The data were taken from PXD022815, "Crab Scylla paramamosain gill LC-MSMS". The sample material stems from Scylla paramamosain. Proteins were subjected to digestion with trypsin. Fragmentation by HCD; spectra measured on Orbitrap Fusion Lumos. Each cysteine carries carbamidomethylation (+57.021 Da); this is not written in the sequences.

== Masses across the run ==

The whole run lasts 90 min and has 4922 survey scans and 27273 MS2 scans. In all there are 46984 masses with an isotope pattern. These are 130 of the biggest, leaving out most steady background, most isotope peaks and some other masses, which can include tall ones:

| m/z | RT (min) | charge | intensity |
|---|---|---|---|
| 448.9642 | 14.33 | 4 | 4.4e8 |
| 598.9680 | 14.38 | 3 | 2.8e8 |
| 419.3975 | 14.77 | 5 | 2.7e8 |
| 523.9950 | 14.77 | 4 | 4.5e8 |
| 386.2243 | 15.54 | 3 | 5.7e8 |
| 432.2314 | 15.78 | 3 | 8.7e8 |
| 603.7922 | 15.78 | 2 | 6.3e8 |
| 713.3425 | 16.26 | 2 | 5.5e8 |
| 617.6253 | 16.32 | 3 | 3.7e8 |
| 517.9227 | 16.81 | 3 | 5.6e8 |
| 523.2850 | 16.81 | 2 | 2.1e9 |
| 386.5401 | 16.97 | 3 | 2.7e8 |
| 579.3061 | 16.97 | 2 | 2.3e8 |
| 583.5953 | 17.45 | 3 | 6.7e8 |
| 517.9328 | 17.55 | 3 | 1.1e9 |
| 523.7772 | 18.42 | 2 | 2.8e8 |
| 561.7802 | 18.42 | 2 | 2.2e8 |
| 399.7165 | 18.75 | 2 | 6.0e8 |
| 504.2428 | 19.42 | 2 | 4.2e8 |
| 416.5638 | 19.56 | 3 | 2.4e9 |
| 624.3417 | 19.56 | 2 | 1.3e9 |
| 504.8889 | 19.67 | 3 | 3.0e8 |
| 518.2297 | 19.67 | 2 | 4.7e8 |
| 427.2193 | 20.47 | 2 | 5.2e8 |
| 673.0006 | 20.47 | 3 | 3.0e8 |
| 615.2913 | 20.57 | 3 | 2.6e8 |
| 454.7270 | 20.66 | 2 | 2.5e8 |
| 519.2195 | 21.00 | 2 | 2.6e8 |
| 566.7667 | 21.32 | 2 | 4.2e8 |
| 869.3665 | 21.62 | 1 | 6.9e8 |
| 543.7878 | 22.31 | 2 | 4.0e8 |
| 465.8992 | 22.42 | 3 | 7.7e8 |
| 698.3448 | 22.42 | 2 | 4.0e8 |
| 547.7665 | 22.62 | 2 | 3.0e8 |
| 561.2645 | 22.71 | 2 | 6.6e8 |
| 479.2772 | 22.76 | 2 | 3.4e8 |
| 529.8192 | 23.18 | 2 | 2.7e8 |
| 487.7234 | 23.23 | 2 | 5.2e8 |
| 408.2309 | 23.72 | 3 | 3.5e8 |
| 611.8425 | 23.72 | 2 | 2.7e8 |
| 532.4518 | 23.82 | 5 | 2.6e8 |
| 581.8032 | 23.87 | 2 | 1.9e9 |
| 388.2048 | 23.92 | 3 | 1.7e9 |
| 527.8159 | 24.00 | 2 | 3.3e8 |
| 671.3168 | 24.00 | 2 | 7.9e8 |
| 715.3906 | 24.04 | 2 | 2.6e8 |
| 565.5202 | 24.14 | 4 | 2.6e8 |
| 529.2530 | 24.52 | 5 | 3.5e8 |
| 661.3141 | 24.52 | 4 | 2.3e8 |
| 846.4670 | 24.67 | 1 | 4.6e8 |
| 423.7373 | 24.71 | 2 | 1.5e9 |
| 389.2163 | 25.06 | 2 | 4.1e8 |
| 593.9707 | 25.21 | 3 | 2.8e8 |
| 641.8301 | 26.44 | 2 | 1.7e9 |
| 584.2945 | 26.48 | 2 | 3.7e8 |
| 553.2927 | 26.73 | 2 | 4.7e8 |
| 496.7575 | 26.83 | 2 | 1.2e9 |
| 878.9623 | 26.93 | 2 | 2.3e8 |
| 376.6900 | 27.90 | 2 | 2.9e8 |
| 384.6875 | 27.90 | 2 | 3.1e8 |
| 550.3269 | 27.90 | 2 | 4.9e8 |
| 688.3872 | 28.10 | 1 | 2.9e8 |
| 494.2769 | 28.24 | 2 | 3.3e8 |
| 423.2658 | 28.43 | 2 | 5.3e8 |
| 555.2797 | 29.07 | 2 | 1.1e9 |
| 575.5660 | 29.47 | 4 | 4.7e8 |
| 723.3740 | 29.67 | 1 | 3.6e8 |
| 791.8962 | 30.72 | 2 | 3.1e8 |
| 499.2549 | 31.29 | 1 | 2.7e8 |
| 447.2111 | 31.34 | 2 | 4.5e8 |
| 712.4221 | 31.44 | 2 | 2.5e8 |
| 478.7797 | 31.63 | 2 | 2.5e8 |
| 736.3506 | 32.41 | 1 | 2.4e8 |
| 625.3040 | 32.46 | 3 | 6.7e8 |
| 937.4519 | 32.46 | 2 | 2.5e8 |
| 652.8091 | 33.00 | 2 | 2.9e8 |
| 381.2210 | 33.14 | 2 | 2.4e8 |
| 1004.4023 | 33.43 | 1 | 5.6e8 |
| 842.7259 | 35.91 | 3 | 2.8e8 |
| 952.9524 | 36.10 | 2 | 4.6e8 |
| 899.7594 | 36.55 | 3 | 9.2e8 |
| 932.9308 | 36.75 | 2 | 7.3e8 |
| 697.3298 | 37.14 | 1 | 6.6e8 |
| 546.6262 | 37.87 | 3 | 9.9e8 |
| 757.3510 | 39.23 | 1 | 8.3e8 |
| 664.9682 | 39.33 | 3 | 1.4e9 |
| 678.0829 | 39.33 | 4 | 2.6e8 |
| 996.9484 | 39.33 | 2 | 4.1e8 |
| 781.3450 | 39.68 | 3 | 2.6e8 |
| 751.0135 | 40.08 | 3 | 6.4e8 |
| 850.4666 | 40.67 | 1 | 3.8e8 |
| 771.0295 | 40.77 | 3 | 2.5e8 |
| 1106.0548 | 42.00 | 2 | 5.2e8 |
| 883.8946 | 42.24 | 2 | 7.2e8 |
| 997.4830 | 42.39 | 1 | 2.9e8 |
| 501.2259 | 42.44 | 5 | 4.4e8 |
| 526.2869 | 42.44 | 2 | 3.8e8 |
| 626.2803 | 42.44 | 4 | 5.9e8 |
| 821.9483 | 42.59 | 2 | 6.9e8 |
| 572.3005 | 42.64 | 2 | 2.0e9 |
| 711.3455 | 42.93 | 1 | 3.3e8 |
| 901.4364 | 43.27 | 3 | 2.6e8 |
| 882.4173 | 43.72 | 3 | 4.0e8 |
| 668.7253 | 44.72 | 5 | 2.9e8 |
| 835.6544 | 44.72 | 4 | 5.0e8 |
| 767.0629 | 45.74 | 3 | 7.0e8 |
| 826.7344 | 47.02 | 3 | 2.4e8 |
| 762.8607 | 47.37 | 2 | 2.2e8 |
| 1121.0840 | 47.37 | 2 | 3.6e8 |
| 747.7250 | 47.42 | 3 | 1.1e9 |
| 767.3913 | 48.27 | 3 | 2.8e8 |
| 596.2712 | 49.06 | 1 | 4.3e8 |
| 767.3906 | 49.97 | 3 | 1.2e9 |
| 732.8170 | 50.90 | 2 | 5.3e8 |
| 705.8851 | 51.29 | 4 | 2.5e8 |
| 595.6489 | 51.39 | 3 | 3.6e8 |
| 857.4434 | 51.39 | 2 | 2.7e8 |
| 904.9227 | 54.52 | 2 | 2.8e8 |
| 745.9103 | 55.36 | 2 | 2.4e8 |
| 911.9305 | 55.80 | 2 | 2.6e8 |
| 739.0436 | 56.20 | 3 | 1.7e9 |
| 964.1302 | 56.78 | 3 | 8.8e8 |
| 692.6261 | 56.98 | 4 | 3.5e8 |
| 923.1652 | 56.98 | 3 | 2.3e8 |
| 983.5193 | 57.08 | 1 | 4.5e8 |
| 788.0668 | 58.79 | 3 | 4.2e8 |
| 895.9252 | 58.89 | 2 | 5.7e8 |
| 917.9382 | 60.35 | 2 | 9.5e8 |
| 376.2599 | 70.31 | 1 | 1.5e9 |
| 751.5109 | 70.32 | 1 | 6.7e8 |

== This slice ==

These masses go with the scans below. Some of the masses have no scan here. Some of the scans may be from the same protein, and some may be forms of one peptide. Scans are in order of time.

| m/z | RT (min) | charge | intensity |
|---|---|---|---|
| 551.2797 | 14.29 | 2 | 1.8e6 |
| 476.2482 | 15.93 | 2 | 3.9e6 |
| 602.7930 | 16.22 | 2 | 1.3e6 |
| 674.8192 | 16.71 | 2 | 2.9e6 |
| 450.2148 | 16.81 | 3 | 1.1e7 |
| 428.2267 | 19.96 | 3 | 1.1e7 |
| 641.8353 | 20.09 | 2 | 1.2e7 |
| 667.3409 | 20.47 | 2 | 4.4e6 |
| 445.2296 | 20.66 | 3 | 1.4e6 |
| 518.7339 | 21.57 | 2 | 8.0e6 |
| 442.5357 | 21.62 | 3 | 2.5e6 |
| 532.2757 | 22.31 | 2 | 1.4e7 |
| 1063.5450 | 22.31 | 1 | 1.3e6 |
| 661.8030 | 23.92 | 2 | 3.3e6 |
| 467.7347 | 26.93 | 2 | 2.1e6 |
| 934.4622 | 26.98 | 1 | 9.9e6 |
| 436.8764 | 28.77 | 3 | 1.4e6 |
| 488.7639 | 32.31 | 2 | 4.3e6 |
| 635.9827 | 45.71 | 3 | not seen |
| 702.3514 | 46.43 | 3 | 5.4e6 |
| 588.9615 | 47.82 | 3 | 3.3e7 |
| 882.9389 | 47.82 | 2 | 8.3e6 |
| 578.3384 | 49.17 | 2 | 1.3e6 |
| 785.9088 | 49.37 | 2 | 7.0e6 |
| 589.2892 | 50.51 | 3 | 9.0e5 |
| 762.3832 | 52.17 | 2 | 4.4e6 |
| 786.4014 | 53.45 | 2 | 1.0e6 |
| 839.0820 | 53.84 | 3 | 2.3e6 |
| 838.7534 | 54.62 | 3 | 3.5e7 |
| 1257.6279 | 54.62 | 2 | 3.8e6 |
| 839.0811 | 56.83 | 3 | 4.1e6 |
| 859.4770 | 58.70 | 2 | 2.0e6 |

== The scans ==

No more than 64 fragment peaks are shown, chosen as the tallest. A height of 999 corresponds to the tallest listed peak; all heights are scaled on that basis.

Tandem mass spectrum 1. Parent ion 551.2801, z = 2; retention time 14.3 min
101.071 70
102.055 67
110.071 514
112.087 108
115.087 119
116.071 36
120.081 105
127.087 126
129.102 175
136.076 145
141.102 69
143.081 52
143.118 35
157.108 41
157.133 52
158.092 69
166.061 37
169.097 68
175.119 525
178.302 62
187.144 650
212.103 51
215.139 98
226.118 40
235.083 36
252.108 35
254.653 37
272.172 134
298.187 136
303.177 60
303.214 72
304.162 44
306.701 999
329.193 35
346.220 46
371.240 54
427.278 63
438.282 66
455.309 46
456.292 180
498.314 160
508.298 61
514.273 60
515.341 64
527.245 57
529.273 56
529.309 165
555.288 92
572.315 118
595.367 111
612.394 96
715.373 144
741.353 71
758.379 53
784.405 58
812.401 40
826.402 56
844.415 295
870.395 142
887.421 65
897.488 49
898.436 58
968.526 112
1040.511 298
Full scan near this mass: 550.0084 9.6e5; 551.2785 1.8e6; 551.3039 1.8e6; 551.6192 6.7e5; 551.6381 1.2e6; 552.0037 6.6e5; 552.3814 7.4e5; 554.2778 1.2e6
Fragment assignments: {"a2": 187.144, "y1": 175.119, "y7-NH3": 870.395, "y4": 572.315, "immonium R-NH3": 112.087, "b2": 215.139, "y4-NH3": 555.288, "y6-NH3": 741.353, "y1-NH3": 158.092, "immonium E": 102.055, "y7": 887.421, "internal EPEK[Carbamyl]": 527.245, "y6": 758.379, "y2": 346.220, "y1-H2O": 157.108, "y2-NH3": 329.193}
Proposed sequence: TIEGEPEK[Carbamyl]R
Probability: 85%

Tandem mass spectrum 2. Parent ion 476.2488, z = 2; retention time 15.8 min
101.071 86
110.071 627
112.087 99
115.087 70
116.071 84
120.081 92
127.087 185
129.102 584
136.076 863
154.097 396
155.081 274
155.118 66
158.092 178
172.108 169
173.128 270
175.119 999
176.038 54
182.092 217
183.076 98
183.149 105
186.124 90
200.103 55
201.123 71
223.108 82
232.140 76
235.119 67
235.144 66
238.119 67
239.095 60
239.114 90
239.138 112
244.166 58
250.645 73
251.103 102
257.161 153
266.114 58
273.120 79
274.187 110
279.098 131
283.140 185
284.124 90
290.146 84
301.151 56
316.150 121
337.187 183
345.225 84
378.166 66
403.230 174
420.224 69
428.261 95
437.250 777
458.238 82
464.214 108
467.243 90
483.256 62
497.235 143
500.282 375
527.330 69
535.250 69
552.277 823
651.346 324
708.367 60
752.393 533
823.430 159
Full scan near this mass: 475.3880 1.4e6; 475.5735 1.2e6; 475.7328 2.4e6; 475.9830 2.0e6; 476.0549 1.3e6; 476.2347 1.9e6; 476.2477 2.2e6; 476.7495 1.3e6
Fragment assignments: {"y1": 175.119, "immonium Y": 136.076, "y4": 552.277, "y3": 437.250, "y6": 752.393, "y5": 651.346, "internal TV-CO": 173.128, "b2-H2O": 182.092, "b3-H2O": 283.140, "y1-NH3": 158.092, "a2": 172.108, "y7": 823.430, "y2-NH3": 257.161, "b5-H2O": 497.235, "internal DY": 279.098, "internal TVD": 316.150, "y2": 274.187, "internal DY-CO": 251.103, "immonium R-NH3": 112.087, "b2-NH3": 183.076, "p-H2O++": 467.243, "b3-NH3": 284.124, "a1": 101.071, "internal TV": 201.123, "y3-NH3": 420.224, "y4-NH3": 535.250, "internal VDY": 378.166, "b3": 301.151, "b2": 200.103}
Proposed sequence: QATVDYVR
Probability: 99%

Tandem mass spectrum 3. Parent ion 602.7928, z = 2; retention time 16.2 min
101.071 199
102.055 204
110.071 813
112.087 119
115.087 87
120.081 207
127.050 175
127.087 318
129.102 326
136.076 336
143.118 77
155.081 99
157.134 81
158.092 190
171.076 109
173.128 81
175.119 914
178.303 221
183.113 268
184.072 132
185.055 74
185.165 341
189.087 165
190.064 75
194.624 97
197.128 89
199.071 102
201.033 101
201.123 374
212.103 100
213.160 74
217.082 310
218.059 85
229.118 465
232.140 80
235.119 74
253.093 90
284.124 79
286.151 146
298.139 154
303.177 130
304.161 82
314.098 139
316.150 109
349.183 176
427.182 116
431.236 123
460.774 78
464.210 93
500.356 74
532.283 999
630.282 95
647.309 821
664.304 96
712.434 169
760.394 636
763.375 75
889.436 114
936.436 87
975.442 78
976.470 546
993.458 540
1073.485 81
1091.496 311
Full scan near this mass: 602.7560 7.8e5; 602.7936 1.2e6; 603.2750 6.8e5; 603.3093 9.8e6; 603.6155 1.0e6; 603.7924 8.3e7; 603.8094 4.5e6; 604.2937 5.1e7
Fragment assignments: {"y4": 532.283, "y1": 175.119, "y5": 647.309, "y6": 760.394, "y8": 976.470, "b2": 229.118, "a2": 201.123, "y9": 1091.496, "internal SE": 217.082, "immonium E": 102.055, "immonium Q": 101.071, "y1-NH3": 158.092, "internal SE-CO": 189.087, "b3-H2O": 298.139, "y2-NH3": 286.151, "y2": 303.177, "y3": 431.236, "immonium R-NH3": 112.087, "b4-H2O": 427.182, "y7": 889.436, "b3": 316.150, "internal SE-H2O": 199.071, "y5-NH3": 630.282, "y9-H2O": 1073.485}
Proposed sequence: LDSELN[Deamidated]TQQR
Probability: 99%

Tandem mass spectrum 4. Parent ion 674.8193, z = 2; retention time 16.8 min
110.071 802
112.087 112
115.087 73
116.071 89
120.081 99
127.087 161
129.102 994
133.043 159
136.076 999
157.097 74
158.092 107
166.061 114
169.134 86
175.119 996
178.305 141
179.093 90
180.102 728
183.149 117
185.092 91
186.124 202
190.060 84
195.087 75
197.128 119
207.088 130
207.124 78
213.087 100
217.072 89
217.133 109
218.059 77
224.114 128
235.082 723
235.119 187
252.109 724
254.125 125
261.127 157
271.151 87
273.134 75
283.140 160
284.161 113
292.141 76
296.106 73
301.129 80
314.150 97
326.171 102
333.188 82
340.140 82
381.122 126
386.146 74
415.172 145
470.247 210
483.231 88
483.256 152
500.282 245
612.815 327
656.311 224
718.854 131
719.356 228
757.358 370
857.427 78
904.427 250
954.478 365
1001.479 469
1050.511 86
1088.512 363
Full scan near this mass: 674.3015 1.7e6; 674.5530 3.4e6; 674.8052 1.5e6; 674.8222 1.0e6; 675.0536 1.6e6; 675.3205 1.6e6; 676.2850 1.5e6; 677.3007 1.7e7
Fragment assignments: {"y1": 175.119, "immonium H": 110.071, "y9": 1001.479, "y7": 757.358, "y10": 1088.512, "y8": 904.427, "y6": 656.311, "y4": 470.247, "b2": 261.127, "b2-CH4SO": 197.128, "b3-CH4SO": 284.161, "immonium R-NH3": 112.087, "y1-NH3": 158.092, "immonium F": 120.081, "y3": 333.188}
Proposed sequence: LM[Oxidation]SPFTGEHSAR
Probability: 99%

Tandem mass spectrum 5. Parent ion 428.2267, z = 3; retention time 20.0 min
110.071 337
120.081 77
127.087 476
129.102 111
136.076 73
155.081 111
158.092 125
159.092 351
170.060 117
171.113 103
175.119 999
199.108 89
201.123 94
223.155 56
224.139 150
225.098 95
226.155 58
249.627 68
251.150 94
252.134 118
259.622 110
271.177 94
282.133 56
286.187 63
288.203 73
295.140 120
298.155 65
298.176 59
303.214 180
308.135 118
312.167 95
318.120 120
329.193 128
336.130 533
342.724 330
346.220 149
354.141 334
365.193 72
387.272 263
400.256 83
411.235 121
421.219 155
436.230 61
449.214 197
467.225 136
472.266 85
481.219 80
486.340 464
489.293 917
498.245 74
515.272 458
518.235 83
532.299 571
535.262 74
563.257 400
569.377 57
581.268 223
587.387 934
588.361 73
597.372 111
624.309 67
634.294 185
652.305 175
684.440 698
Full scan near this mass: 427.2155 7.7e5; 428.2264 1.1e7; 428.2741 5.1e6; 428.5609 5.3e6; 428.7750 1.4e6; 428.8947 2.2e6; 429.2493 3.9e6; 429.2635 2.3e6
Fragment assignments: {"y1": 175.119, "y3": 532.299, "b3-H2O": 336.130, "y3-NH3": 515.272, "b5-H2O": 563.257, "immonium W": 159.092, "immonium H": 110.071, "b3": 354.141, "b5": 581.268, "b4-H2O": 449.214, "b6-H2O": 634.294, "b6": 652.305, "y2": 346.220, "b4": 467.225, "y2-NH3": 329.193, "y1-NH3": 158.092, "internal AV": 171.113, "internal SH": 225.098, "internal HL": 251.150, "internal HLN": 365.193, "a6": 624.309, "internal HLNA": 436.230, "b5-H2O++": 282.133, "internal HL-CO": 223.155}
Proposed sequence: ESHLNAVWK[Carbamyl]R
Probability: 90%

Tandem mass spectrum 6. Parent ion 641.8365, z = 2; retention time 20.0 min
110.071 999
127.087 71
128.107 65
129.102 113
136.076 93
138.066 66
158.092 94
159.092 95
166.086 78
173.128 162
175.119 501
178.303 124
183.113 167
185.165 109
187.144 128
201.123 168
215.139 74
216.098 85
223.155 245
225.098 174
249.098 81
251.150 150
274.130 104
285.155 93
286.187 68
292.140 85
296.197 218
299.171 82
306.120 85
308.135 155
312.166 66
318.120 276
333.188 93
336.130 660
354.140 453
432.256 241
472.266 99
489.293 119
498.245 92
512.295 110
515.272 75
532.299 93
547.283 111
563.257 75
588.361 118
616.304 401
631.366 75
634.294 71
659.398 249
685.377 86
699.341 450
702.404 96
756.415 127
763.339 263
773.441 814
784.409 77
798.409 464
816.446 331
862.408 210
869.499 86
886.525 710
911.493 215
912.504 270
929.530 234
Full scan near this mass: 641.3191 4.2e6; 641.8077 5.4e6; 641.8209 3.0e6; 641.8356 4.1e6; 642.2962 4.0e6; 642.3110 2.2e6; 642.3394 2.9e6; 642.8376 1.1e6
Same neutral mass as scan 5, in a different charge state and at about the same time. Shared peaks include that scan's b3, y1 and y3.
Fragment assignments: {"immonium H": 110.071, "b3-H2O": 336.130, "y1": 175.119, "b3": 354.140, "y6": 816.446, "y7-NH3": 912.504, "y7": 929.530, "y5": 702.404, "immonium W": 159.092, "y1-NH3": 158.092, "internal NAV": 285.155, "y3": 532.299, "y5-NH3": 685.377, "internal LNA": 299.171, "y4": 631.366, "b5-H2O": 563.257, "y3-NH3": 515.272, "b6-H2O": 634.294}
Proposed sequence: ESHLNAVWK[Carbamyl]R
Probability: 75%

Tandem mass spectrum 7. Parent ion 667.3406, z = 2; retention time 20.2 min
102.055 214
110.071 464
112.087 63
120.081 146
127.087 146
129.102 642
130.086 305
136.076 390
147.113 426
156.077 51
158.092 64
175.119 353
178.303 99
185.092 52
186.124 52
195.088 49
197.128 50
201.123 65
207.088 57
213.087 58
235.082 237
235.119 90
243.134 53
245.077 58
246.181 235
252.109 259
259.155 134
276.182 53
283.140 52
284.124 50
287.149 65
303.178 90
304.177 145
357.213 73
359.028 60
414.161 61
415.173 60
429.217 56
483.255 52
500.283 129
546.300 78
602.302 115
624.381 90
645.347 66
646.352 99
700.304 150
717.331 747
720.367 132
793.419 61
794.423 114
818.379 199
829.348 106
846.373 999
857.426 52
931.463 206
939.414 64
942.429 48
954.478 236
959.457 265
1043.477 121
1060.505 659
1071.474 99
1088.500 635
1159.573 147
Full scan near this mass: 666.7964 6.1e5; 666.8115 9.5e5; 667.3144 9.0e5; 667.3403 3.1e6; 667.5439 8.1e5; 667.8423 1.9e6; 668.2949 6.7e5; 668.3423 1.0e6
Fragment assignments: {"b7": 846.373, "b6": 717.331, "a9": 1060.505, "y1-H2O": 129.102, "b9": 1088.500, "y1": 147.113, "y1-NH3": 130.086, "b8": 959.457, "y2": 246.181, "immonium E": 102.055, "a8": 931.463, "a7": 818.379, "b6-NH3": 700.304, "immonium F": 120.081, "b2": 304.177, "b5": 602.302, "b7-NH3": 829.348, "b9-NH3": 1071.474, "y3-H2O": 357.213, "b2-NH3": 287.149, "immonium R-NH3": 112.087, "internal PSND": 414.161, "b7-NH3++": 415.173, "internal DE": 245.077, "a2": 276.182, "internal EL": 243.134, "internal PS": 185.092, "b8-NH3": 942.429}
Proposed sequence: RFPSNDELEVK
Probability: 99%

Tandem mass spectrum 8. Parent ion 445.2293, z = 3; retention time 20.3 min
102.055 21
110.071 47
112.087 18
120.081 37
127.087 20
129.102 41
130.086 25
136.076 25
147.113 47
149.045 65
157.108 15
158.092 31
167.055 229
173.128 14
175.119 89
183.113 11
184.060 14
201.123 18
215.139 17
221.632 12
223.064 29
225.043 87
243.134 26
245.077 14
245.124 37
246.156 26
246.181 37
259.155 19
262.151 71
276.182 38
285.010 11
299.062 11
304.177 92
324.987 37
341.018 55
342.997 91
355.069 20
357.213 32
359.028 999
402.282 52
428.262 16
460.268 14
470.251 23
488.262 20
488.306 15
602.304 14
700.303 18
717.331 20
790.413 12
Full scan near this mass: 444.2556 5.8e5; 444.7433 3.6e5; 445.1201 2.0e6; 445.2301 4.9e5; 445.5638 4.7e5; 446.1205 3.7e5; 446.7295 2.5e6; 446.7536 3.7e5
The same neutral mass as scan 7, at another charge and at about the same time. The peaks in common include scan 7's b2, b5, b6, y1 and y2.
Fragment assignments: {"b2": 304.177, "y1": 147.113, "y1-H2O": 129.102, "a2": 276.182, "y2": 246.181, "immonium F": 120.081, "y3-H2O": 357.213, "y1-NH3": 130.086, "b4-H2O": 470.251, "immonium E": 102.055, "b6": 717.331, "b4": 488.262, "immonium R-NH3": 112.087, "b6-NH3": 700.303, "y4": 488.306, "b5": 602.304, "a4": 460.268}
Proposed sequence: RFPSNDELEVK
Probability: 99%

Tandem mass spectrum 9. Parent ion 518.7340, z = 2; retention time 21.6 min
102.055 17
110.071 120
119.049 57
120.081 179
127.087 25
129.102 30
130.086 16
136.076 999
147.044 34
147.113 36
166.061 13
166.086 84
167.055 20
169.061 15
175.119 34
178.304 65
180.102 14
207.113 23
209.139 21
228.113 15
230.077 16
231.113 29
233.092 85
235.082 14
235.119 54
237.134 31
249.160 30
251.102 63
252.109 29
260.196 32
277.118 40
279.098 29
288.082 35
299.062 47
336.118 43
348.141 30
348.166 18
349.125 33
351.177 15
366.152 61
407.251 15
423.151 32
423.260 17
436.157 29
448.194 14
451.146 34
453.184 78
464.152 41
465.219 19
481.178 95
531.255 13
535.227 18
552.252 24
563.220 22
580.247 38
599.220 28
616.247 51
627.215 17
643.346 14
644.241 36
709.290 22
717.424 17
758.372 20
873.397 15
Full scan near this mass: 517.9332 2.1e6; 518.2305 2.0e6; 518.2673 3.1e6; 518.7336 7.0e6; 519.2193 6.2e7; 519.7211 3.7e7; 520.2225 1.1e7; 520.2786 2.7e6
Fragment assignments: {"immonium Y": 136.076, "a2": 251.102, "internal DGY": 336.118, "y1": 147.113, "internal DDG": 288.082, "b4": 451.146, "a4": 423.151, "y2": 260.196, "y1-H2O": 129.102, "b2": 279.098, "y6": 758.372, "y3": 423.260, "y1-NH3": 130.086, "y7": 873.397, "y5": 643.346}
Proposed sequence: YDDGYYIK
Probability: 99%

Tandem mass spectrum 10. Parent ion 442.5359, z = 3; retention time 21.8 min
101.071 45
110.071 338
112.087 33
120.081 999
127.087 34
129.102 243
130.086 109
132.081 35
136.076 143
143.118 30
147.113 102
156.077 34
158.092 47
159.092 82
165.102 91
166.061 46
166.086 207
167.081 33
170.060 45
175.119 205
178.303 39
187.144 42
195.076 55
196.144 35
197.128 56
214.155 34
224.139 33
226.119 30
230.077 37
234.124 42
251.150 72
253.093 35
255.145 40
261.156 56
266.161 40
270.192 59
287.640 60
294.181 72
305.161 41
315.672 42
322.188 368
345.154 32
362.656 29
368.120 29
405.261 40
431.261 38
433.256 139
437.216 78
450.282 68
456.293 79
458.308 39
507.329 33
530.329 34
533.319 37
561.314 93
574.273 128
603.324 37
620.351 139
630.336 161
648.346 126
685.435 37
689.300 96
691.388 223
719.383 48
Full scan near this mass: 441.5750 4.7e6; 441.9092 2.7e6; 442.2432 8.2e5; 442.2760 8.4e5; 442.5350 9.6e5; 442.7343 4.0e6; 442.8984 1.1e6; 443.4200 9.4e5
Fragment assignments: {"immonium F": 120.081, "y2": 322.188, "immonium H": 110.071, "y1": 175.119, "y4": 574.273, "y5": 689.300, "y3": 437.216, "y4++": 287.640, "y1-NH3": 158.092, "immonium Q": 101.071, "y2-NH3": 305.161, "internal N[Deamidated]H": 253.093, "immonium R-NH3": 112.087, "y5++": 345.154, "internal N[Deamidated]HD": 368.120}
Proposed sequence: FQM[Oxidation]TLN[Deamidated]HDFR
Probability: 99%

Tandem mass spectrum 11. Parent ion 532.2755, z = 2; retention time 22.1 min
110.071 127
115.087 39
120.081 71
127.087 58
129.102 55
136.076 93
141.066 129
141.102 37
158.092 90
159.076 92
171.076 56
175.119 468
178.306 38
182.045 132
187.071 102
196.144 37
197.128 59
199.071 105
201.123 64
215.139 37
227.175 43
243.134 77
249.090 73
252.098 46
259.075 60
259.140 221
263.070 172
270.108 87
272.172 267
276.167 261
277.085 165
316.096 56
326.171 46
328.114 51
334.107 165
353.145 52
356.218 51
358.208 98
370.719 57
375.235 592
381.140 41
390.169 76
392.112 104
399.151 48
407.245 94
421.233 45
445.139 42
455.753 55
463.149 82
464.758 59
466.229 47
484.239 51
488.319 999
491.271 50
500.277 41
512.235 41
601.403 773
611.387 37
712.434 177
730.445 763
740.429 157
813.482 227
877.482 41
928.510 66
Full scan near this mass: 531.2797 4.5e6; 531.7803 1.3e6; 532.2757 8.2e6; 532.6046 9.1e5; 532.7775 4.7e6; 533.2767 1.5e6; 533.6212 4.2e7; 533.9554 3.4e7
Fragment assignments: {"y4": 488.319, "y5": 601.403, "y6": 730.445, "y3": 375.235, "y1": 175.119, "y2": 276.167, "y7-CH4SO": 813.482, "y2-NH3": 259.140, "y6-H2O": 712.434, "internal DM[Oxidation]": 263.070, "b3": 334.107, "internal M[Oxidation]E": 277.085, "internal DM[Oxidation]E": 392.112, "b2": 187.071, "y3-NH3": 358.208, "a2": 159.076, "y1-NH3": 158.092, "b3-CH4SO": 270.108, "b4": 463.149, "internal EL": 243.134, "internal M[Oxidation]EL": 390.169, "internal M[Oxidation]E-CO": 249.090, "y8-CH4SO": 928.510, "internal VT": 201.123, "internal M[Oxidation]E-H2O": 259.075, "b3-H2O": 316.096, "internal ELI": 356.218, "b4-CH4SO": 399.151, "internal LI": 227.175, "b4-H2O": 445.139, "b5-CH4SO": 512.235, "y7": 877.482, "p-CH4SO++": 500.277, "internal EL-CO": 215.139}
Proposed sequence: ADM[Oxidation]ELIVTR
Probability: 99%

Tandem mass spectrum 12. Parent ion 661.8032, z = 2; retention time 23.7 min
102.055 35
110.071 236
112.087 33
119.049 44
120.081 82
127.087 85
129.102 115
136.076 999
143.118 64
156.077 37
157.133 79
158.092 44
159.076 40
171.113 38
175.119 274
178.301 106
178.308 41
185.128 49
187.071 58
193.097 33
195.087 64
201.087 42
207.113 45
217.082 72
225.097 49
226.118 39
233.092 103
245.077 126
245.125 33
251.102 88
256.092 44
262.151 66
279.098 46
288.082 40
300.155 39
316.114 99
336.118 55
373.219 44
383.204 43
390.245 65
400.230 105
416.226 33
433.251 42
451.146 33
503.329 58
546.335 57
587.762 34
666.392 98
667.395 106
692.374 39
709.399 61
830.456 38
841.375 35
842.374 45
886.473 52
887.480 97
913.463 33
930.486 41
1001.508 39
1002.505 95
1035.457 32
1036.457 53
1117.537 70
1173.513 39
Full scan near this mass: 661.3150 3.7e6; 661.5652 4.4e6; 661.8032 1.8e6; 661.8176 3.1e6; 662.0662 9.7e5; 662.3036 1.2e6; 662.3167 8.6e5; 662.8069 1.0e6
Against scan 9, this peptide measures about 286.14 Da heavier. Recurring here: scan 9's b2 and b4. Shifted by that mass: scan 9's y1 to 433.251 (y3 here), y2 to 546.335 (y4 here), y3 to 709.399 (y5 here).
Fragment assignments: {"immonium Y": 136.076, "y1": 175.119, "a2": 251.102, "y2": 262.151, "y5": 709.399, "y4": 546.335, "internal DGY": 336.118, "b2": 279.098, "y1-NH3": 158.092, "y3": 433.251, "internal DDG": 288.082, "y5-NH3": 692.374, "y2-NH3": 245.125, "b4": 451.146, "immonium R-NH3": 112.087, "y3-NH3": 416.226}
Proposed sequence: YDDGYYIK[Carbamyl]SR
Probability: 80%
Next best: [Carbamyl]-YDDGYYIKSR (confidence 5%)

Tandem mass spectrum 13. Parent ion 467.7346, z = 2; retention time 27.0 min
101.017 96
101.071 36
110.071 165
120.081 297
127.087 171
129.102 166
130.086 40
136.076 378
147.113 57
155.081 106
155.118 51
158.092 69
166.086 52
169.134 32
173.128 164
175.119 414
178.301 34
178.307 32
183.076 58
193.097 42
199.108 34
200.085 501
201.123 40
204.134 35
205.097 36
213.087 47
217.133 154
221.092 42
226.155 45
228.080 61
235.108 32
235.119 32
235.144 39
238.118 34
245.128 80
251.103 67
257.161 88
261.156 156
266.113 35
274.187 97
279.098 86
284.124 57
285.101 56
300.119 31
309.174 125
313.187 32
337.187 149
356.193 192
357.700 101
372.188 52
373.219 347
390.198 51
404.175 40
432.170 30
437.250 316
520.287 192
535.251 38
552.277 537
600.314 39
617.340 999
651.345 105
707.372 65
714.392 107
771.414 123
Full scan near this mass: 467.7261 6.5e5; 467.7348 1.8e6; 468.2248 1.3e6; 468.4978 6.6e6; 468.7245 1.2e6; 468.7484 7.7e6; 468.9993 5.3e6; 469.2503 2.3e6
Compared with scan 2, this peptide measures about 17.03 Da lighter. The peaks in common include that scan's y1, y2, y3, y4 and y5. Shifted by that mass: that scan's b2 to 183.076, b3 to 284.124.
Fragment assignments: {"y4": 552.277, "y1": 175.119, "immonium Y": 136.076, "y3": 437.250, "a2": 155.081, "y5": 651.345, "y2": 274.187, "y2-NH3": 257.161, "y1-NH3": 158.092, "b2": 183.076, "b3": 284.124, "y4-NH3": 535.251, "immonium Q": 101.071, "b3-H2O": 266.113}
Proposed sequence: [Gln->pyro-Glu]-QATVDYVR
Probability: 99%

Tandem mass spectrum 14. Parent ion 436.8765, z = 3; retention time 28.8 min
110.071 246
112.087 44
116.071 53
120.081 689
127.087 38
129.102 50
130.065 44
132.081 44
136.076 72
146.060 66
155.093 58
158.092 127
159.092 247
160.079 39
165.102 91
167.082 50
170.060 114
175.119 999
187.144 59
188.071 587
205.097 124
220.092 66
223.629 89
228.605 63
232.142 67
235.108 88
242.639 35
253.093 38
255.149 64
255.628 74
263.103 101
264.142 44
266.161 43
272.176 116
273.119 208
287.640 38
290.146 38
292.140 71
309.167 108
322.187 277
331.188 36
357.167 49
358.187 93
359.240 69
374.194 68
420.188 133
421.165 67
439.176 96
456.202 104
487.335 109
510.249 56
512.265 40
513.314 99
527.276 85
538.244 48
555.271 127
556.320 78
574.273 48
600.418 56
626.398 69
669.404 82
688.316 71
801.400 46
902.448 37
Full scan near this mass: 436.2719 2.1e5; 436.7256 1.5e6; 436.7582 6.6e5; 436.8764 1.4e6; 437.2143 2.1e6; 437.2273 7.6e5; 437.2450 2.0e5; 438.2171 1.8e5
Compared with scan 10, the neutral mass is about 16.98 Da lighter. Shared peaks include scan 10's y1, y2, y4 and y4++.
Fragment assignments: {"y1": 175.119, "immonium F": 120.081, "y2": 322.187, "immonium H": 110.071, "y3-NH3": 420.188, "y1-NH3": 158.092, "y5": 688.316, "y4": 574.273, "y6": 801.400, "immonium R-NH3": 112.087, "y4++": 287.640, "y7": 902.448}
Proposed sequence: FQMTLNHDFR
Probability: 99%

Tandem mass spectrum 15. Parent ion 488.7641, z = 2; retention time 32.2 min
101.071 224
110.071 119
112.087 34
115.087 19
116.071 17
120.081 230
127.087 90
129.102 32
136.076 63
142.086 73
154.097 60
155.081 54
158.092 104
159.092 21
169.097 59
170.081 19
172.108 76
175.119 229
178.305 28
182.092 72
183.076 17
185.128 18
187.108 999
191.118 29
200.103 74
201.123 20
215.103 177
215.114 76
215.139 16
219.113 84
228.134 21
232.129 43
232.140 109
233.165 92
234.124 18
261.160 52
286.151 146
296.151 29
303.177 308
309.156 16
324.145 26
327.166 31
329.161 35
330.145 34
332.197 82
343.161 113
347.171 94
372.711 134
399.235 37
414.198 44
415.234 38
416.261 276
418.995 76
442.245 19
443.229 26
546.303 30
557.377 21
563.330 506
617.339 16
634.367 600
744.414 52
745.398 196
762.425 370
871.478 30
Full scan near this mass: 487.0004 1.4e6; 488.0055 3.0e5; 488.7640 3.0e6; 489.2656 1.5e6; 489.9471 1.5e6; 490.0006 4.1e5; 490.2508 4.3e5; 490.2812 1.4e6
Fragment assignments: {"a2": 187.108, "y6": 634.367, "y5": 563.330, "y7": 762.425, "y3": 303.177, "y4": 416.261, "immonium F": 120.081, "y1": 175.119, "immonium Q": 101.071, "b2": 215.103, "y3-NH3": 286.151, "b3": 343.161, "y2": 232.140, "y1-NH3": 158.092, "internal QAF": 347.171, "internal FI-CO": 233.165, "internal AF": 219.113, "internal AFI": 332.197, "internal QA-CO": 172.108, "y2-NH3": 215.114, "internal QA": 200.103, "internal FI": 261.160, "b4": 414.198, "y4-NH3": 399.235, "immonium R-NH3": 112.087, "y5-NH3": 546.303, "internal AF-CO": 191.118, "internal VQ": 228.134, "internal IA": 185.128, "y6-NH3": 617.339}
Proposed sequence: DVQAFIAGR
Probability: 99%

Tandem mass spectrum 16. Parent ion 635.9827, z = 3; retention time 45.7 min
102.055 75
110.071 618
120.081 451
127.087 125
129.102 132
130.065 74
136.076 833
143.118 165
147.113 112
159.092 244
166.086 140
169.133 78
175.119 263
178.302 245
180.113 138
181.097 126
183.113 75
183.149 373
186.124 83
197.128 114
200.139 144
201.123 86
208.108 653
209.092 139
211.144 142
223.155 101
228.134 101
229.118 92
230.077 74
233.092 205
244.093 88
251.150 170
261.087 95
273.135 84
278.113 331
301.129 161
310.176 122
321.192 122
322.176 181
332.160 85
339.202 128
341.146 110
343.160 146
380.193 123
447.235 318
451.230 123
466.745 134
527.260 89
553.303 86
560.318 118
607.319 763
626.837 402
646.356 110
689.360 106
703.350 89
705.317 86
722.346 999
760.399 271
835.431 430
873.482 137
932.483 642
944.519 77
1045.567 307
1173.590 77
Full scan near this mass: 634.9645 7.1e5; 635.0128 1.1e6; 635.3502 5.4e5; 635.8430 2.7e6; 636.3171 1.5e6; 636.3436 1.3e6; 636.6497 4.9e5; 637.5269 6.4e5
Fragment assignments: {"immonium Y": 136.076, "immonium H": 110.071, "b2": 278.113, "y3": 447.235, "y6": 760.399, "internal NVE": 343.160, "y7": 873.482, "y1-H2O": 129.102, "internal AEIH": 451.230, "internal EIH": 380.193, "y2": 310.176, "y4": 560.318, "y1": 147.113, "y5": 689.360, "b2-NH3": 261.087, "y10": 1173.590, "y8": 944.519, "immonium E": 102.055}
Proposed sequence: YNVENINDALAEIHYK
Probability: 99%

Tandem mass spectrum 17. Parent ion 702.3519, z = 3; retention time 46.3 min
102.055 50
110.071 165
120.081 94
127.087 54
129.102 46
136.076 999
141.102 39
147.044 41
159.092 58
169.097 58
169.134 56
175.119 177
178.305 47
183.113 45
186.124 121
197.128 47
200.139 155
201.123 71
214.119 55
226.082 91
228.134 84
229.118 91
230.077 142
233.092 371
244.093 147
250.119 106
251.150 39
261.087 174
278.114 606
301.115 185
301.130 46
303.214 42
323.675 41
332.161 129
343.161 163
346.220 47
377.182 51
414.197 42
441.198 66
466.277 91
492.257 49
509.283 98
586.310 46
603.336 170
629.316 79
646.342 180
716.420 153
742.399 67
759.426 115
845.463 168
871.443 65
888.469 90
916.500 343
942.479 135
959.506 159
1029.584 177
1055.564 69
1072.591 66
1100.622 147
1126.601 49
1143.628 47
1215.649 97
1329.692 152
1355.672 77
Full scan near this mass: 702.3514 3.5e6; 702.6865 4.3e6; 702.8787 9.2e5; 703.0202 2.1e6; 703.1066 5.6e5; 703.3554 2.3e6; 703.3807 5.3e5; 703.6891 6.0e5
Against scan 16, this peptide measures about 199.11 Da heavier. Shared peaks include that scan's b2. Moved by the same mass: scan 16's y1 to 346.220 (y2 here), y2 to 509.283 (y3 here), y3 to 646.342 (y4 here), y4 to 759.426 (y5 here), y5 to 888.469 (y6 here).
Fragment assignments: {"immonium Y": 136.076, "b2": 278.114, "internal NDA": 301.115, "y4": 646.342, "y1": 175.119, "b2-NH3": 261.087, "immonium H": 110.071, "internal NVE": 343.161, "y7": 959.506, "internal NI-CO": 200.139, "internal EN": 244.093, "internal ND": 230.077, "y7-NH3": 942.479, "internal NV-CO": 186.124, "y5": 759.426, "a2": 250.119, "y3": 509.283, "internal EN-H2O": 226.082, "internal VE": 229.118, "y6": 888.469, "internal NI": 228.134, "y4-NH3": 629.316, "y11-NH3": 1355.672, "internal VE-CO": 201.123, "y8-NH3": 1055.564, "y5-NH3": 742.399, "y8": 1072.591, "y6-NH3": 871.443, "internal NV": 214.119, "b3": 377.182, "immonium E": 102.055, "y9-NH3": 1126.601, "y3-NH3": 492.257, "y9": 1143.628, "y2": 346.220, "internal HY": 301.130, "internal INDA": 414.197, "y4++": 323.675, "internal IH": 251.150}
Proposed sequence: YNVENINDALAEIHYK[Carbamyl]R
Probability: 90%

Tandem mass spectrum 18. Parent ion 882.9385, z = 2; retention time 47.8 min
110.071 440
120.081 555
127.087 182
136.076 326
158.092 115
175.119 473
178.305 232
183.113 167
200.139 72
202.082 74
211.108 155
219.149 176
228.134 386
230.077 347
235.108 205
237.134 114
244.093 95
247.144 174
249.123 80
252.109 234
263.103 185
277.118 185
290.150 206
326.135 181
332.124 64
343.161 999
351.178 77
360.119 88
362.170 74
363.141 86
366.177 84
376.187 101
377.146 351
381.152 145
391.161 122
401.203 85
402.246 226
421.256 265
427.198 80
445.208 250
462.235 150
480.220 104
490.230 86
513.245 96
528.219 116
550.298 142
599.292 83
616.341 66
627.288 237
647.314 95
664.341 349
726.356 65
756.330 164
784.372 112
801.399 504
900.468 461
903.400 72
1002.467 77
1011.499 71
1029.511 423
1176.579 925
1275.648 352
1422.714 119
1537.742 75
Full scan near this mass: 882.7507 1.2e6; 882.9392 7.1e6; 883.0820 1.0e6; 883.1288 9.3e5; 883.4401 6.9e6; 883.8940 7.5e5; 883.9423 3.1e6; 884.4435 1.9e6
Fragment assignments: {"b3": 343.161, "y9": 1176.579, "immonium F": 120.081, "y6": 801.399, "y1": 175.119, "y7": 900.468, "immonium H": 110.071, "y8": 1029.511, "b2": 228.134, "y10": 1275.648, "internal NDF": 377.146, "y5": 664.341, "internal ND": 230.077, "y3": 421.256, "internal HN": 252.109, "internal DF-CO": 235.108, "internal FE": 277.118, "internal DF": 263.103, "b3-NH3": 326.135, "internal FV-CO": 219.149, "internal FV": 247.144, "b2-NH3": 211.108, "a4": 462.235, "internal HNE": 381.152, "y4": 550.298, "internal NEF": 391.161, "y11": 1422.714, "internal HNEF": 528.219, "y1-NH3": 158.092, "internal VH": 237.134, "y6-NH3": 784.372, "internal EVHN": 480.220, "internal VFE": 376.187, "internal FEVH": 513.245, "y5-NH3": 647.314, "internal NE": 244.093, "internal HNE-H2O": 363.141, "b4": 490.230, "internal EVH": 366.177, "b10-H2O++": 599.292, "internal FE-CO": 249.123, "internal VHN": 351.178, "y12": 1537.742, "internal DFV": 362.170, "internal ND-CO": 202.082, "a2": 200.139, "y8-H2O": 1011.499}
Proposed sequence: LNDFVFEVHNEFVR
Probability: 99%

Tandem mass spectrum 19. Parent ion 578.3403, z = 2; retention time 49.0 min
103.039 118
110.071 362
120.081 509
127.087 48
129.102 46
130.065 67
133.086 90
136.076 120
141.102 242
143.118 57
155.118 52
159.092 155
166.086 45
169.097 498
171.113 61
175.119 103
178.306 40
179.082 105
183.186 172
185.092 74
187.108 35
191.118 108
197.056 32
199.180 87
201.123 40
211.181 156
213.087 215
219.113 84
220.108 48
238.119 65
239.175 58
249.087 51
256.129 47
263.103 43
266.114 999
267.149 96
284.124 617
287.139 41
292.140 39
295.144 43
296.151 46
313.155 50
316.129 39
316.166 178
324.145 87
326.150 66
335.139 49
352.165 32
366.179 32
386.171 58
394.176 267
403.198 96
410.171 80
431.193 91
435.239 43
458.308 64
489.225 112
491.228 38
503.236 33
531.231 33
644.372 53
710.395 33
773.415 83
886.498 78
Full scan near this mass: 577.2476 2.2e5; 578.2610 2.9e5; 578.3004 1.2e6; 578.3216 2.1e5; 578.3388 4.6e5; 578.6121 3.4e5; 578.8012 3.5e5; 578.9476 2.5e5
Fragment assignments: {"y1": 175.119, "y7": 773.415, "y8": 886.498, "y4": 458.308, "b2": 171.113, "a2": 143.118, "y6": 644.372, "y8-NH3++": 435.239}
Proposed sequence: GIVLEADILGR
Probability: 90%

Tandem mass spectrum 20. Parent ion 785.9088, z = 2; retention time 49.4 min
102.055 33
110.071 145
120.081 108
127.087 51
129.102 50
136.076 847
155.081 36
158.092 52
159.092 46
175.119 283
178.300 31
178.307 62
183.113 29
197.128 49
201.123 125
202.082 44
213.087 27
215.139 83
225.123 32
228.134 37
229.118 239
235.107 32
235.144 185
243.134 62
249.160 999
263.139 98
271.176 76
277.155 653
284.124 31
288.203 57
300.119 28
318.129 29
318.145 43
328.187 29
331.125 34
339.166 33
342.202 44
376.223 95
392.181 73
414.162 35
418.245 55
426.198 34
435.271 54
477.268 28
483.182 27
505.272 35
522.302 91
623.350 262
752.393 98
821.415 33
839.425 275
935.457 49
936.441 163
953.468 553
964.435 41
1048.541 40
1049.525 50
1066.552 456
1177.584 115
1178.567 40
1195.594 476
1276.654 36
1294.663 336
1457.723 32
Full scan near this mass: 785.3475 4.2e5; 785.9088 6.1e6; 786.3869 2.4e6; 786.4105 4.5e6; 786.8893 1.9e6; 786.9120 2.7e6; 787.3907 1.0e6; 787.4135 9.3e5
Fragment assignments: {"a2": 249.160, "immonium Y": 136.076, "b2": 277.155, "y8": 953.468, "y10": 1195.594, "y9": 1066.552, "y11": 1294.663, "y1": 175.119, "y7": 839.425, "y5": 623.350, "internal VE": 229.118, "internal YV-CO": 235.144, "y8-NH3": 936.441, "internal VE-CO": 201.123, "y10-H2O": 1177.584, "immonium F": 120.081, "internal YV": 263.139, "y6": 752.393, "b3": 376.223, "y4": 522.302, "internal EI-CO": 215.139, "y2-NH3": 271.176, "internal YVE": 392.181, "internal EI": 243.134, "y2": 288.203, "y3-NH3": 418.245, "y3": 435.271, "y1-NH3": 158.092, "y8-H2O": 935.457, "internal VEI": 342.202, "internal NS": 202.082, "y9-H2O": 1048.541, "y10-NH3": 1178.567, "internal IN": 228.134, "y11-H2O": 1276.654, "internal NSE": 331.125, "immonium E": 102.055, "y7-H2O": 821.415, "internal SF": 235.107, "y12": 1457.723, "internal EI-H2O": 225.123, "internal SET": 318.129, "internal SET-H2O": 300.119}
Proposed sequence: LYVEINSETSFLR
Probability: 99%

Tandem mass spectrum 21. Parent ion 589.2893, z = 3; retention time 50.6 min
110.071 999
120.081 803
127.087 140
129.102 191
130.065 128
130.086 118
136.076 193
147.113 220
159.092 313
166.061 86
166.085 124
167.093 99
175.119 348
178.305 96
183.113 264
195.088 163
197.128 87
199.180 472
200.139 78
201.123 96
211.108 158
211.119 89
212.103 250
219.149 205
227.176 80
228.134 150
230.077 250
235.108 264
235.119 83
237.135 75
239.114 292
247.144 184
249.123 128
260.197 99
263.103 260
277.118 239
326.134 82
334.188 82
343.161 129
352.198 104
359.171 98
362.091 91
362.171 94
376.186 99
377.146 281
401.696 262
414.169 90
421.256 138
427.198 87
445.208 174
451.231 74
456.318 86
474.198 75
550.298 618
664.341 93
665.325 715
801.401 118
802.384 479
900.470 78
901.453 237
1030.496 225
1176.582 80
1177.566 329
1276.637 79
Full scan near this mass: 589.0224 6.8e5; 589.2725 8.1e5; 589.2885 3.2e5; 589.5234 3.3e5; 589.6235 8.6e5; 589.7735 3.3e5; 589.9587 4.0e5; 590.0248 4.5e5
Against scan 18, the neutral mass is about 0.98 Da heavier. Shared peaks include scan 18's b2, b3, y1, y3 and y4. Moved by the same mass: scan 18's y5 to 665.325, y6 to 802.384, y7 to 901.453, y8 to 1030.496, y9 to 1177.566.
Fragment assignments: {"immonium H": 110.071, "immonium F": 120.081, "y5": 665.325, "y4": 550.298, "y6": 802.384, "y1": 175.119, "y9": 1177.566, "internal NDF": 377.146, "internal DF-CO": 235.108, "y6++": 401.696, "internal DF": 263.103, "internal ND": 230.077, "internal FE": 277.118, "y7": 901.453, "y8": 1030.496, "internal FV-CO": 219.149, "internal FV": 247.144, "b2-NH3": 211.108, "b2": 228.134, "y3": 421.256, "b3": 343.161, "internal FE-CO": 249.123, "internal VFE": 376.186, "internal DFV": 362.171, "b3-NH3": 326.134, "y10": 1276.637, "a2": 200.139, "internal VH": 237.135, "y7++": 451.231}
Proposed sequence: LNDFVFEVHN[Deamidated]EFVR
Probability: 99%

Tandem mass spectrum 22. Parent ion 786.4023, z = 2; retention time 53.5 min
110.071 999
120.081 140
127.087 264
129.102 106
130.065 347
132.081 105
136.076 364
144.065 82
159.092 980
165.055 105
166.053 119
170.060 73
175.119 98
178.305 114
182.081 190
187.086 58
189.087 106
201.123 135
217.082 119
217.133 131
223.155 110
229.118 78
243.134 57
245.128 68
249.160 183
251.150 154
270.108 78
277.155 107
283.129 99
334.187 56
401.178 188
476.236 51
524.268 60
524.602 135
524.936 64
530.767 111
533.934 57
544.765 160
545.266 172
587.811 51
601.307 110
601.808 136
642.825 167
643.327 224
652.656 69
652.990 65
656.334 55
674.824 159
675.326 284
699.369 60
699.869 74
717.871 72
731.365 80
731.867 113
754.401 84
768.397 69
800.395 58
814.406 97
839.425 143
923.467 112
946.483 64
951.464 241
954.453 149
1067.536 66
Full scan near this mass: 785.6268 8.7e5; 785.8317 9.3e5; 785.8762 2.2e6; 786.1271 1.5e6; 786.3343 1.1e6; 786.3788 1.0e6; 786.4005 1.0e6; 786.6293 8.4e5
Compared with scan 20, the neutral mass is about 0.99 Da heavier. The peaks in common include scan 20's b2, y1 and y7. Moved by the same mass: scan 20's y8 to 954.453, y9 to 1067.536.
Fragment assignments: {"immonium Y": 136.076, "a2": 249.160, "y8": 954.453, "y7": 839.425, "immonium F": 120.081, "b2": 277.155, "y1": 175.119, "y9": 1067.536}
Proposed sequence: LYVEIN[Deamidated]SETSFLR
Probability: 75%

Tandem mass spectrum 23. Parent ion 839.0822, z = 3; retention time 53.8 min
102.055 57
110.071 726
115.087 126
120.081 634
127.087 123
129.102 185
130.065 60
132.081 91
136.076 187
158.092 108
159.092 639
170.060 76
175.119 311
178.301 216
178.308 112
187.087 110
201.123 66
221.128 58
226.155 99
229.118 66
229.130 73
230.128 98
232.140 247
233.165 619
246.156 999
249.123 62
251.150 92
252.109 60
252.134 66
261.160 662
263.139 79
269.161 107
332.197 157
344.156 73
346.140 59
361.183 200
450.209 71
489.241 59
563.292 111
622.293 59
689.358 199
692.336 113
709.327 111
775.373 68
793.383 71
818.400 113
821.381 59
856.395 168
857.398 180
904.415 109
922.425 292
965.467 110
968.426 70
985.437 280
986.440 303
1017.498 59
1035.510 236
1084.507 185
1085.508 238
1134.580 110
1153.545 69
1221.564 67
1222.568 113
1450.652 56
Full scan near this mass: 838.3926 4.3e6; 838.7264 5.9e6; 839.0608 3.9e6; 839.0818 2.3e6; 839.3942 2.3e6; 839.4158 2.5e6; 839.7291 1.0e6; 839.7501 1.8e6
Fragment assignments: {"y2": 246.156, "immonium H": 110.071, "immonium F": 120.081, "y1": 175.119, "b8": 922.425, "b9": 1035.510, "y3": 361.183, "y6": 689.358, "b6": 692.336, "y7": 818.400, "b5": 563.292, "y8": 965.467, "b10": 1134.580, "b8-H2O": 904.415, "y1-NH3": 158.092, "internal HL": 251.150, "y2-NH3": 229.130, "y3-NH3": 344.156, "b7": 793.383, "b4": 450.209, "y10": 1153.545, "b7-H2O": 775.373, "internal SL": 201.123, "internal LD": 229.118, "internal TF": 249.123, "internal NH": 252.109, "y4": 489.241, "b9-H2O": 1017.498, "internal TF-CO": 221.128, "immonium E": 102.055}
Proposed sequence: TPNHLETELVLDSTFESLQN[Deamidated]AR
Probability: 99%

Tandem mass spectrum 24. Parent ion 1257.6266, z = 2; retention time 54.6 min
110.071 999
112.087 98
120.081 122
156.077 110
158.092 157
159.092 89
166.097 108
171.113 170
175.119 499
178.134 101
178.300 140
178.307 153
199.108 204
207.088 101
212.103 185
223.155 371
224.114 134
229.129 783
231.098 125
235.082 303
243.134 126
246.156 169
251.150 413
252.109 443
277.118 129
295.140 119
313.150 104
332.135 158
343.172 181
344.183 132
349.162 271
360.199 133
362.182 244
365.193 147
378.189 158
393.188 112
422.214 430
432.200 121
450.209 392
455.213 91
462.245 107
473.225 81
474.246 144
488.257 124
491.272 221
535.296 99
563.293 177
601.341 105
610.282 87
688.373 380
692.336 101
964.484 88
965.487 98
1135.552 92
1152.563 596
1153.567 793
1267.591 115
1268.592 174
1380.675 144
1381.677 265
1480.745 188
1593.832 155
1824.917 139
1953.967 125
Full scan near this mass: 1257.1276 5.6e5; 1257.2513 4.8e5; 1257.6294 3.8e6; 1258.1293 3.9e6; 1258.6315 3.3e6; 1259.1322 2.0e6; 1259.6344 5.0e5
Relative to scan 23, the neutral mass is about 0.99 Da lighter. Shared peaks include scan 23's b4, b5, b6, y1 and y2. Moved by the same mass: scan 23's y3 to 360.199, y4 to 488.257, y6 to 688.373, y8 to 964.484, y10 to 1152.563.
Fragment assignments: {"immonium H": 110.071, "y10 M+1": 1153.567, "y2-NH3": 229.129, "y10": 1152.563, "y1": 175.119, "internal NH": 252.109, "a4": 422.214, "internal HL": 251.150, "b4": 450.209, "y6": 688.373, "internal HL-CO": 223.155, "internal PNH": 349.162, "b2": 199.108, "internal PN": 212.103, "y3-NH3": 343.172, "b5": 563.293, "y11 M+1": 1268.592, "a2": 171.113, "y2": 246.156, "y1-NH3": 158.092, "internal NHL": 365.193, "y12": 1380.675, "internal NH-CO": 224.114, "y3": 360.199, "internal LET": 344.183, "internal FE": 277.118, "internal LE": 243.134, "internal ET": 231.098, "y4": 488.257, "immonium F": 120.081, "b4-H2O": 432.200, "b3-H2O": 295.140, "y11": 1267.591, "internal PNHL": 462.245, "y5": 601.341, "b3": 313.150, "b6": 692.336, "a5": 535.296, "y8 M+1": 965.487, "immonium R-NH3": 112.087, "y8": 964.484, "internal LETE": 473.225}
Proposed sequence: TPNHLETELVLDSTFESLQNAR
Probability: 99%

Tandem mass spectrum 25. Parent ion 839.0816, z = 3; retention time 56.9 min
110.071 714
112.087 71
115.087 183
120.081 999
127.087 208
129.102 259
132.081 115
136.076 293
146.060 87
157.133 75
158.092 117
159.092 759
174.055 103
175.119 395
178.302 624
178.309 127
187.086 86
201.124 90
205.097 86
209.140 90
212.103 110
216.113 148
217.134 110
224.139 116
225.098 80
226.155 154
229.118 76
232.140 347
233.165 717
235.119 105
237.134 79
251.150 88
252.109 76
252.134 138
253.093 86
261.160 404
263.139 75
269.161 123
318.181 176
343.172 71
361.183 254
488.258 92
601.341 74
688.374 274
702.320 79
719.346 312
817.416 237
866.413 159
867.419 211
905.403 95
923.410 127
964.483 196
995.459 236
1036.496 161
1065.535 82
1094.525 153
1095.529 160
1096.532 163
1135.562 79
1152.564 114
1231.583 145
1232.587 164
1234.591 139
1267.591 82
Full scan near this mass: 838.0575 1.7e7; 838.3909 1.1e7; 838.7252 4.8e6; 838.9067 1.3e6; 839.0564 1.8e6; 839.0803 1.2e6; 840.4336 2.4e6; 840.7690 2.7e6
Compared with scan 24, the neutral mass is about 0.98 Da heavier. Recurring here: that scan's y1, y4, y5, y6, y8, y10 and y11.
Fragment assignments: {"immonium F": 120.081, "immonium H": 110.071, "y1": 175.119, "y6": 688.374, "y7": 817.416, "y8": 964.483, "b9": 1036.496, "b8": 923.410, "y1-NH3": 158.092, "y10": 1152.564, "b8-H2O": 905.403, "y4": 488.258, "y11": 1267.591, "y9": 1065.535, "b10": 1135.562, "y5": 601.341, "y3-NH3": 343.172, "immonium R-NH3": 112.087}
Proposed sequence: TPN[Deamidated]HLETELVLDSTFESLQNAR
Probability: 85%

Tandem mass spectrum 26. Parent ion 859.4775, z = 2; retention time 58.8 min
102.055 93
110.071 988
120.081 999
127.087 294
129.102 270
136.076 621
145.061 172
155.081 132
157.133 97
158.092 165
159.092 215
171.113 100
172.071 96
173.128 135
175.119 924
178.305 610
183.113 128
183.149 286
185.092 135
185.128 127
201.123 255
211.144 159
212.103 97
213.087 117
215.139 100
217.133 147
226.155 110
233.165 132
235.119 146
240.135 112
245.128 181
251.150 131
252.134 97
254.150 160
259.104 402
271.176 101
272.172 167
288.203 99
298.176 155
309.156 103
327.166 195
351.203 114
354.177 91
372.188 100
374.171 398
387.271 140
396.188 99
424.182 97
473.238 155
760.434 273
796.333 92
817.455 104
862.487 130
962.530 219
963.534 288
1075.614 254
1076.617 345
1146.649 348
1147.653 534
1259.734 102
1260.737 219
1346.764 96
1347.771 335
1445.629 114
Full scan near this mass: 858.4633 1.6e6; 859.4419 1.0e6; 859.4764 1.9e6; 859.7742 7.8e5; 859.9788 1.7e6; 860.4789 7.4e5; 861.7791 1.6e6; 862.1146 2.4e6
Fragment assignments: {"immonium F": 120.081, "y1": 175.119, "b3": 259.104, "internal PFE": 374.171, "y10": 1146.649, "y6": 760.434, "y9": 1075.614, "y8": 962.530, "b2": 145.061, "y1-NH3": 158.092, "internal PFEV": 473.238, "y3": 387.271, "y11": 1259.734, "y2-NH3": 271.176, "b4": 372.188, "y2": 288.203, "y12": 1346.764, "immonium E": 102.055, "b4-H2O": 354.177}
Proposed sequence: SGNLSLALTTPFEVLR
Probability: 99%

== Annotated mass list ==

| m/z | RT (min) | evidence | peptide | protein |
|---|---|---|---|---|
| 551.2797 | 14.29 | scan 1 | TIEGEPEK[Carbamyl]R | Discoidal lipoprotein and beta-glucan binding protein (A0A7T1ND56) |
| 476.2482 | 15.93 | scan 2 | QATVDYVR | Discoidal lipoprotein and beta-glucan binding protein (A0A7T1ND56) |
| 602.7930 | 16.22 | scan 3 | LDSELN[Deamidated]TQQR | Discoidal lipoprotein and beta-glucan binding protein (A0A7T1ND56) |
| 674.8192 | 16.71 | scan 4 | LM[Oxidation]SPFTGEHSAR | Discoidal lipoprotein and beta-glucan binding protein (A0A7T1ND56) |
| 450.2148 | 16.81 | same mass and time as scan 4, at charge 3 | LM[Oxidation]SPFTGEHSAR | Discoidal lipoprotein and beta-glucan binding protein (A0A7T1ND56) |
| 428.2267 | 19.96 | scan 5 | ESHLNAVWK[Carbamyl]R | Discoidal lipoprotein and beta-glucan binding protein (A0A7T1ND56) |
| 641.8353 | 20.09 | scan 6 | ESHLNAVWK[Carbamyl]R (uncertain) | Discoidal lipoprotein and beta-glucan binding protein (A0A7T1ND56), if the peptide is right |
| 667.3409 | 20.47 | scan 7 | RFPSNDELEVK | Discoidal lipoprotein and beta-glucan binding protein (A0A7T1ND56) |
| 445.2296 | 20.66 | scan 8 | RFPSNDELEVK | Discoidal lipoprotein and beta-glucan binding protein (A0A7T1ND56) |
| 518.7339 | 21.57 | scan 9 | YDDGYYIK | Discoidal lipoprotein and beta-glucan binding protein (A0A7T1ND56) |
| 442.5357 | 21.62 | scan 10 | FQM[Oxidation]TLN[Deamidated]HDFR | Discoidal lipoprotein and beta-glucan binding protein (A0A7T1ND56) |
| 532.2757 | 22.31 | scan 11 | ADM[Oxidation]ELIVTR | Discoidal lipoprotein and beta-glucan binding protein (A0A7T1ND56) |
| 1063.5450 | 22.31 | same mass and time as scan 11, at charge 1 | ADM[Oxidation]ELIVTR | Discoidal lipoprotein and beta-glucan binding protein (A0A7T1ND56) |
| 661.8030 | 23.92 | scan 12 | YDDGYYIK[Carbamyl]SR (site uncertain) | Discoidal lipoprotein and beta-glucan binding protein (A0A7T1ND56) |
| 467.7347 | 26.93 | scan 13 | [Gln->pyro-Glu]-QATVDYVR | Discoidal lipoprotein and beta-glucan binding protein (A0A7T1ND56) |
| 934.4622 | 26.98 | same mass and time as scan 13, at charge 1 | [Gln->pyro-Glu]-QATVDYVR | Discoidal lipoprotein and beta-glucan binding protein (A0A7T1ND56) |
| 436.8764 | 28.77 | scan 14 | FQMTLNHDFR | Discoidal lipoprotein and beta-glucan binding protein (A0A7T1ND56) |
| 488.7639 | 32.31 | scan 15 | DVQAFIAGR | Discoidal lipoprotein and beta-glucan binding protein (A0A7T1ND56) |
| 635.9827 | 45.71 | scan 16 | YNVENINDALAEIHYK | Discoidal lipoprotein and beta-glucan binding protein (A0A7T1ND56) |
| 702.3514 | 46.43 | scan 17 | YNVENINDALAEIHYK[Carbamyl]R | Discoidal lipoprotein and beta-glucan binding protein (A0A7T1ND56) |
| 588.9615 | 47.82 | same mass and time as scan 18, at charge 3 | LNDFVFEVHNEFVR | Discoidal lipoprotein and beta-glucan binding protein (A0A7T1ND56) |
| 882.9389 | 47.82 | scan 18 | LNDFVFEVHNEFVR | Discoidal lipoprotein and beta-glucan binding protein (A0A7T1ND56) |
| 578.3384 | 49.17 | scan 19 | GIVLEADILGR | Discoidal lipoprotein and beta-glucan binding protein (A0A7T1ND56) |
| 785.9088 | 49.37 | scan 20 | LYVEINSETSFLR | Discoidal lipoprotein and beta-glucan binding protein (A0A7T1ND56) |
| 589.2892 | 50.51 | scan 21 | LNDFVFEVHN[Deamidated]EFVR | Discoidal lipoprotein and beta-glucan binding protein (A0A7T1ND56) |
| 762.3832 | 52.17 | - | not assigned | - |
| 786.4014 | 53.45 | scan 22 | LYVEIN[Deamidated]SETSFLR (uncertain) | Discoidal lipoprotein and beta-glucan binding protein (A0A7T1ND56), if the peptide is right |
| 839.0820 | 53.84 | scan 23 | TPNHLETELVLDSTFESLQN[Deamidated]AR | Discoidal lipoprotein and beta-glucan binding protein (A0A7T1ND56) |
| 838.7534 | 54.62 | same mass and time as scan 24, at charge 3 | TPNHLETELVLDSTFESLQNAR | Discoidal lipoprotein and beta-glucan binding protein (A0A7T1ND56) |
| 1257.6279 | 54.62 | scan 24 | TPNHLETELVLDSTFESLQNAR | Discoidal lipoprotein and beta-glucan binding protein (A0A7T1ND56) |
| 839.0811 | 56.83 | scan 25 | TPN[Deamidated]HLETELVLDSTFESLQNAR | Discoidal lipoprotein and beta-glucan binding protein (A0A7T1ND56) |
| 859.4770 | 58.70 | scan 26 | SGNLSLALTTPFEVLR | Discoidal lipoprotein and beta-glucan binding protein (A0A7T1ND56) |

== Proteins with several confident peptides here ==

- Scans 1, 2, 3, 4, 5, 7, 8, 9, 10, 11, 12, 13, 14, 15, 16, 17, 18, 19, 20, 21, 23, 24, 25 and 26: 18 peptides of Discoidal lipoprotein and beta-glucan binding protein (A0A7T1ND56). These scans cover residues 3601-3610, 3627-3636, 3663-3688, 3698-3719, 3794-3802, 3807-3822, 3834-3841, 3880-3888, 3920-3932, 3940-3949, 3957-3980, 4049-4059, 4085-4096 and 4131-4141 of its 4831 residues. Scans 6 and 22 may belong here too.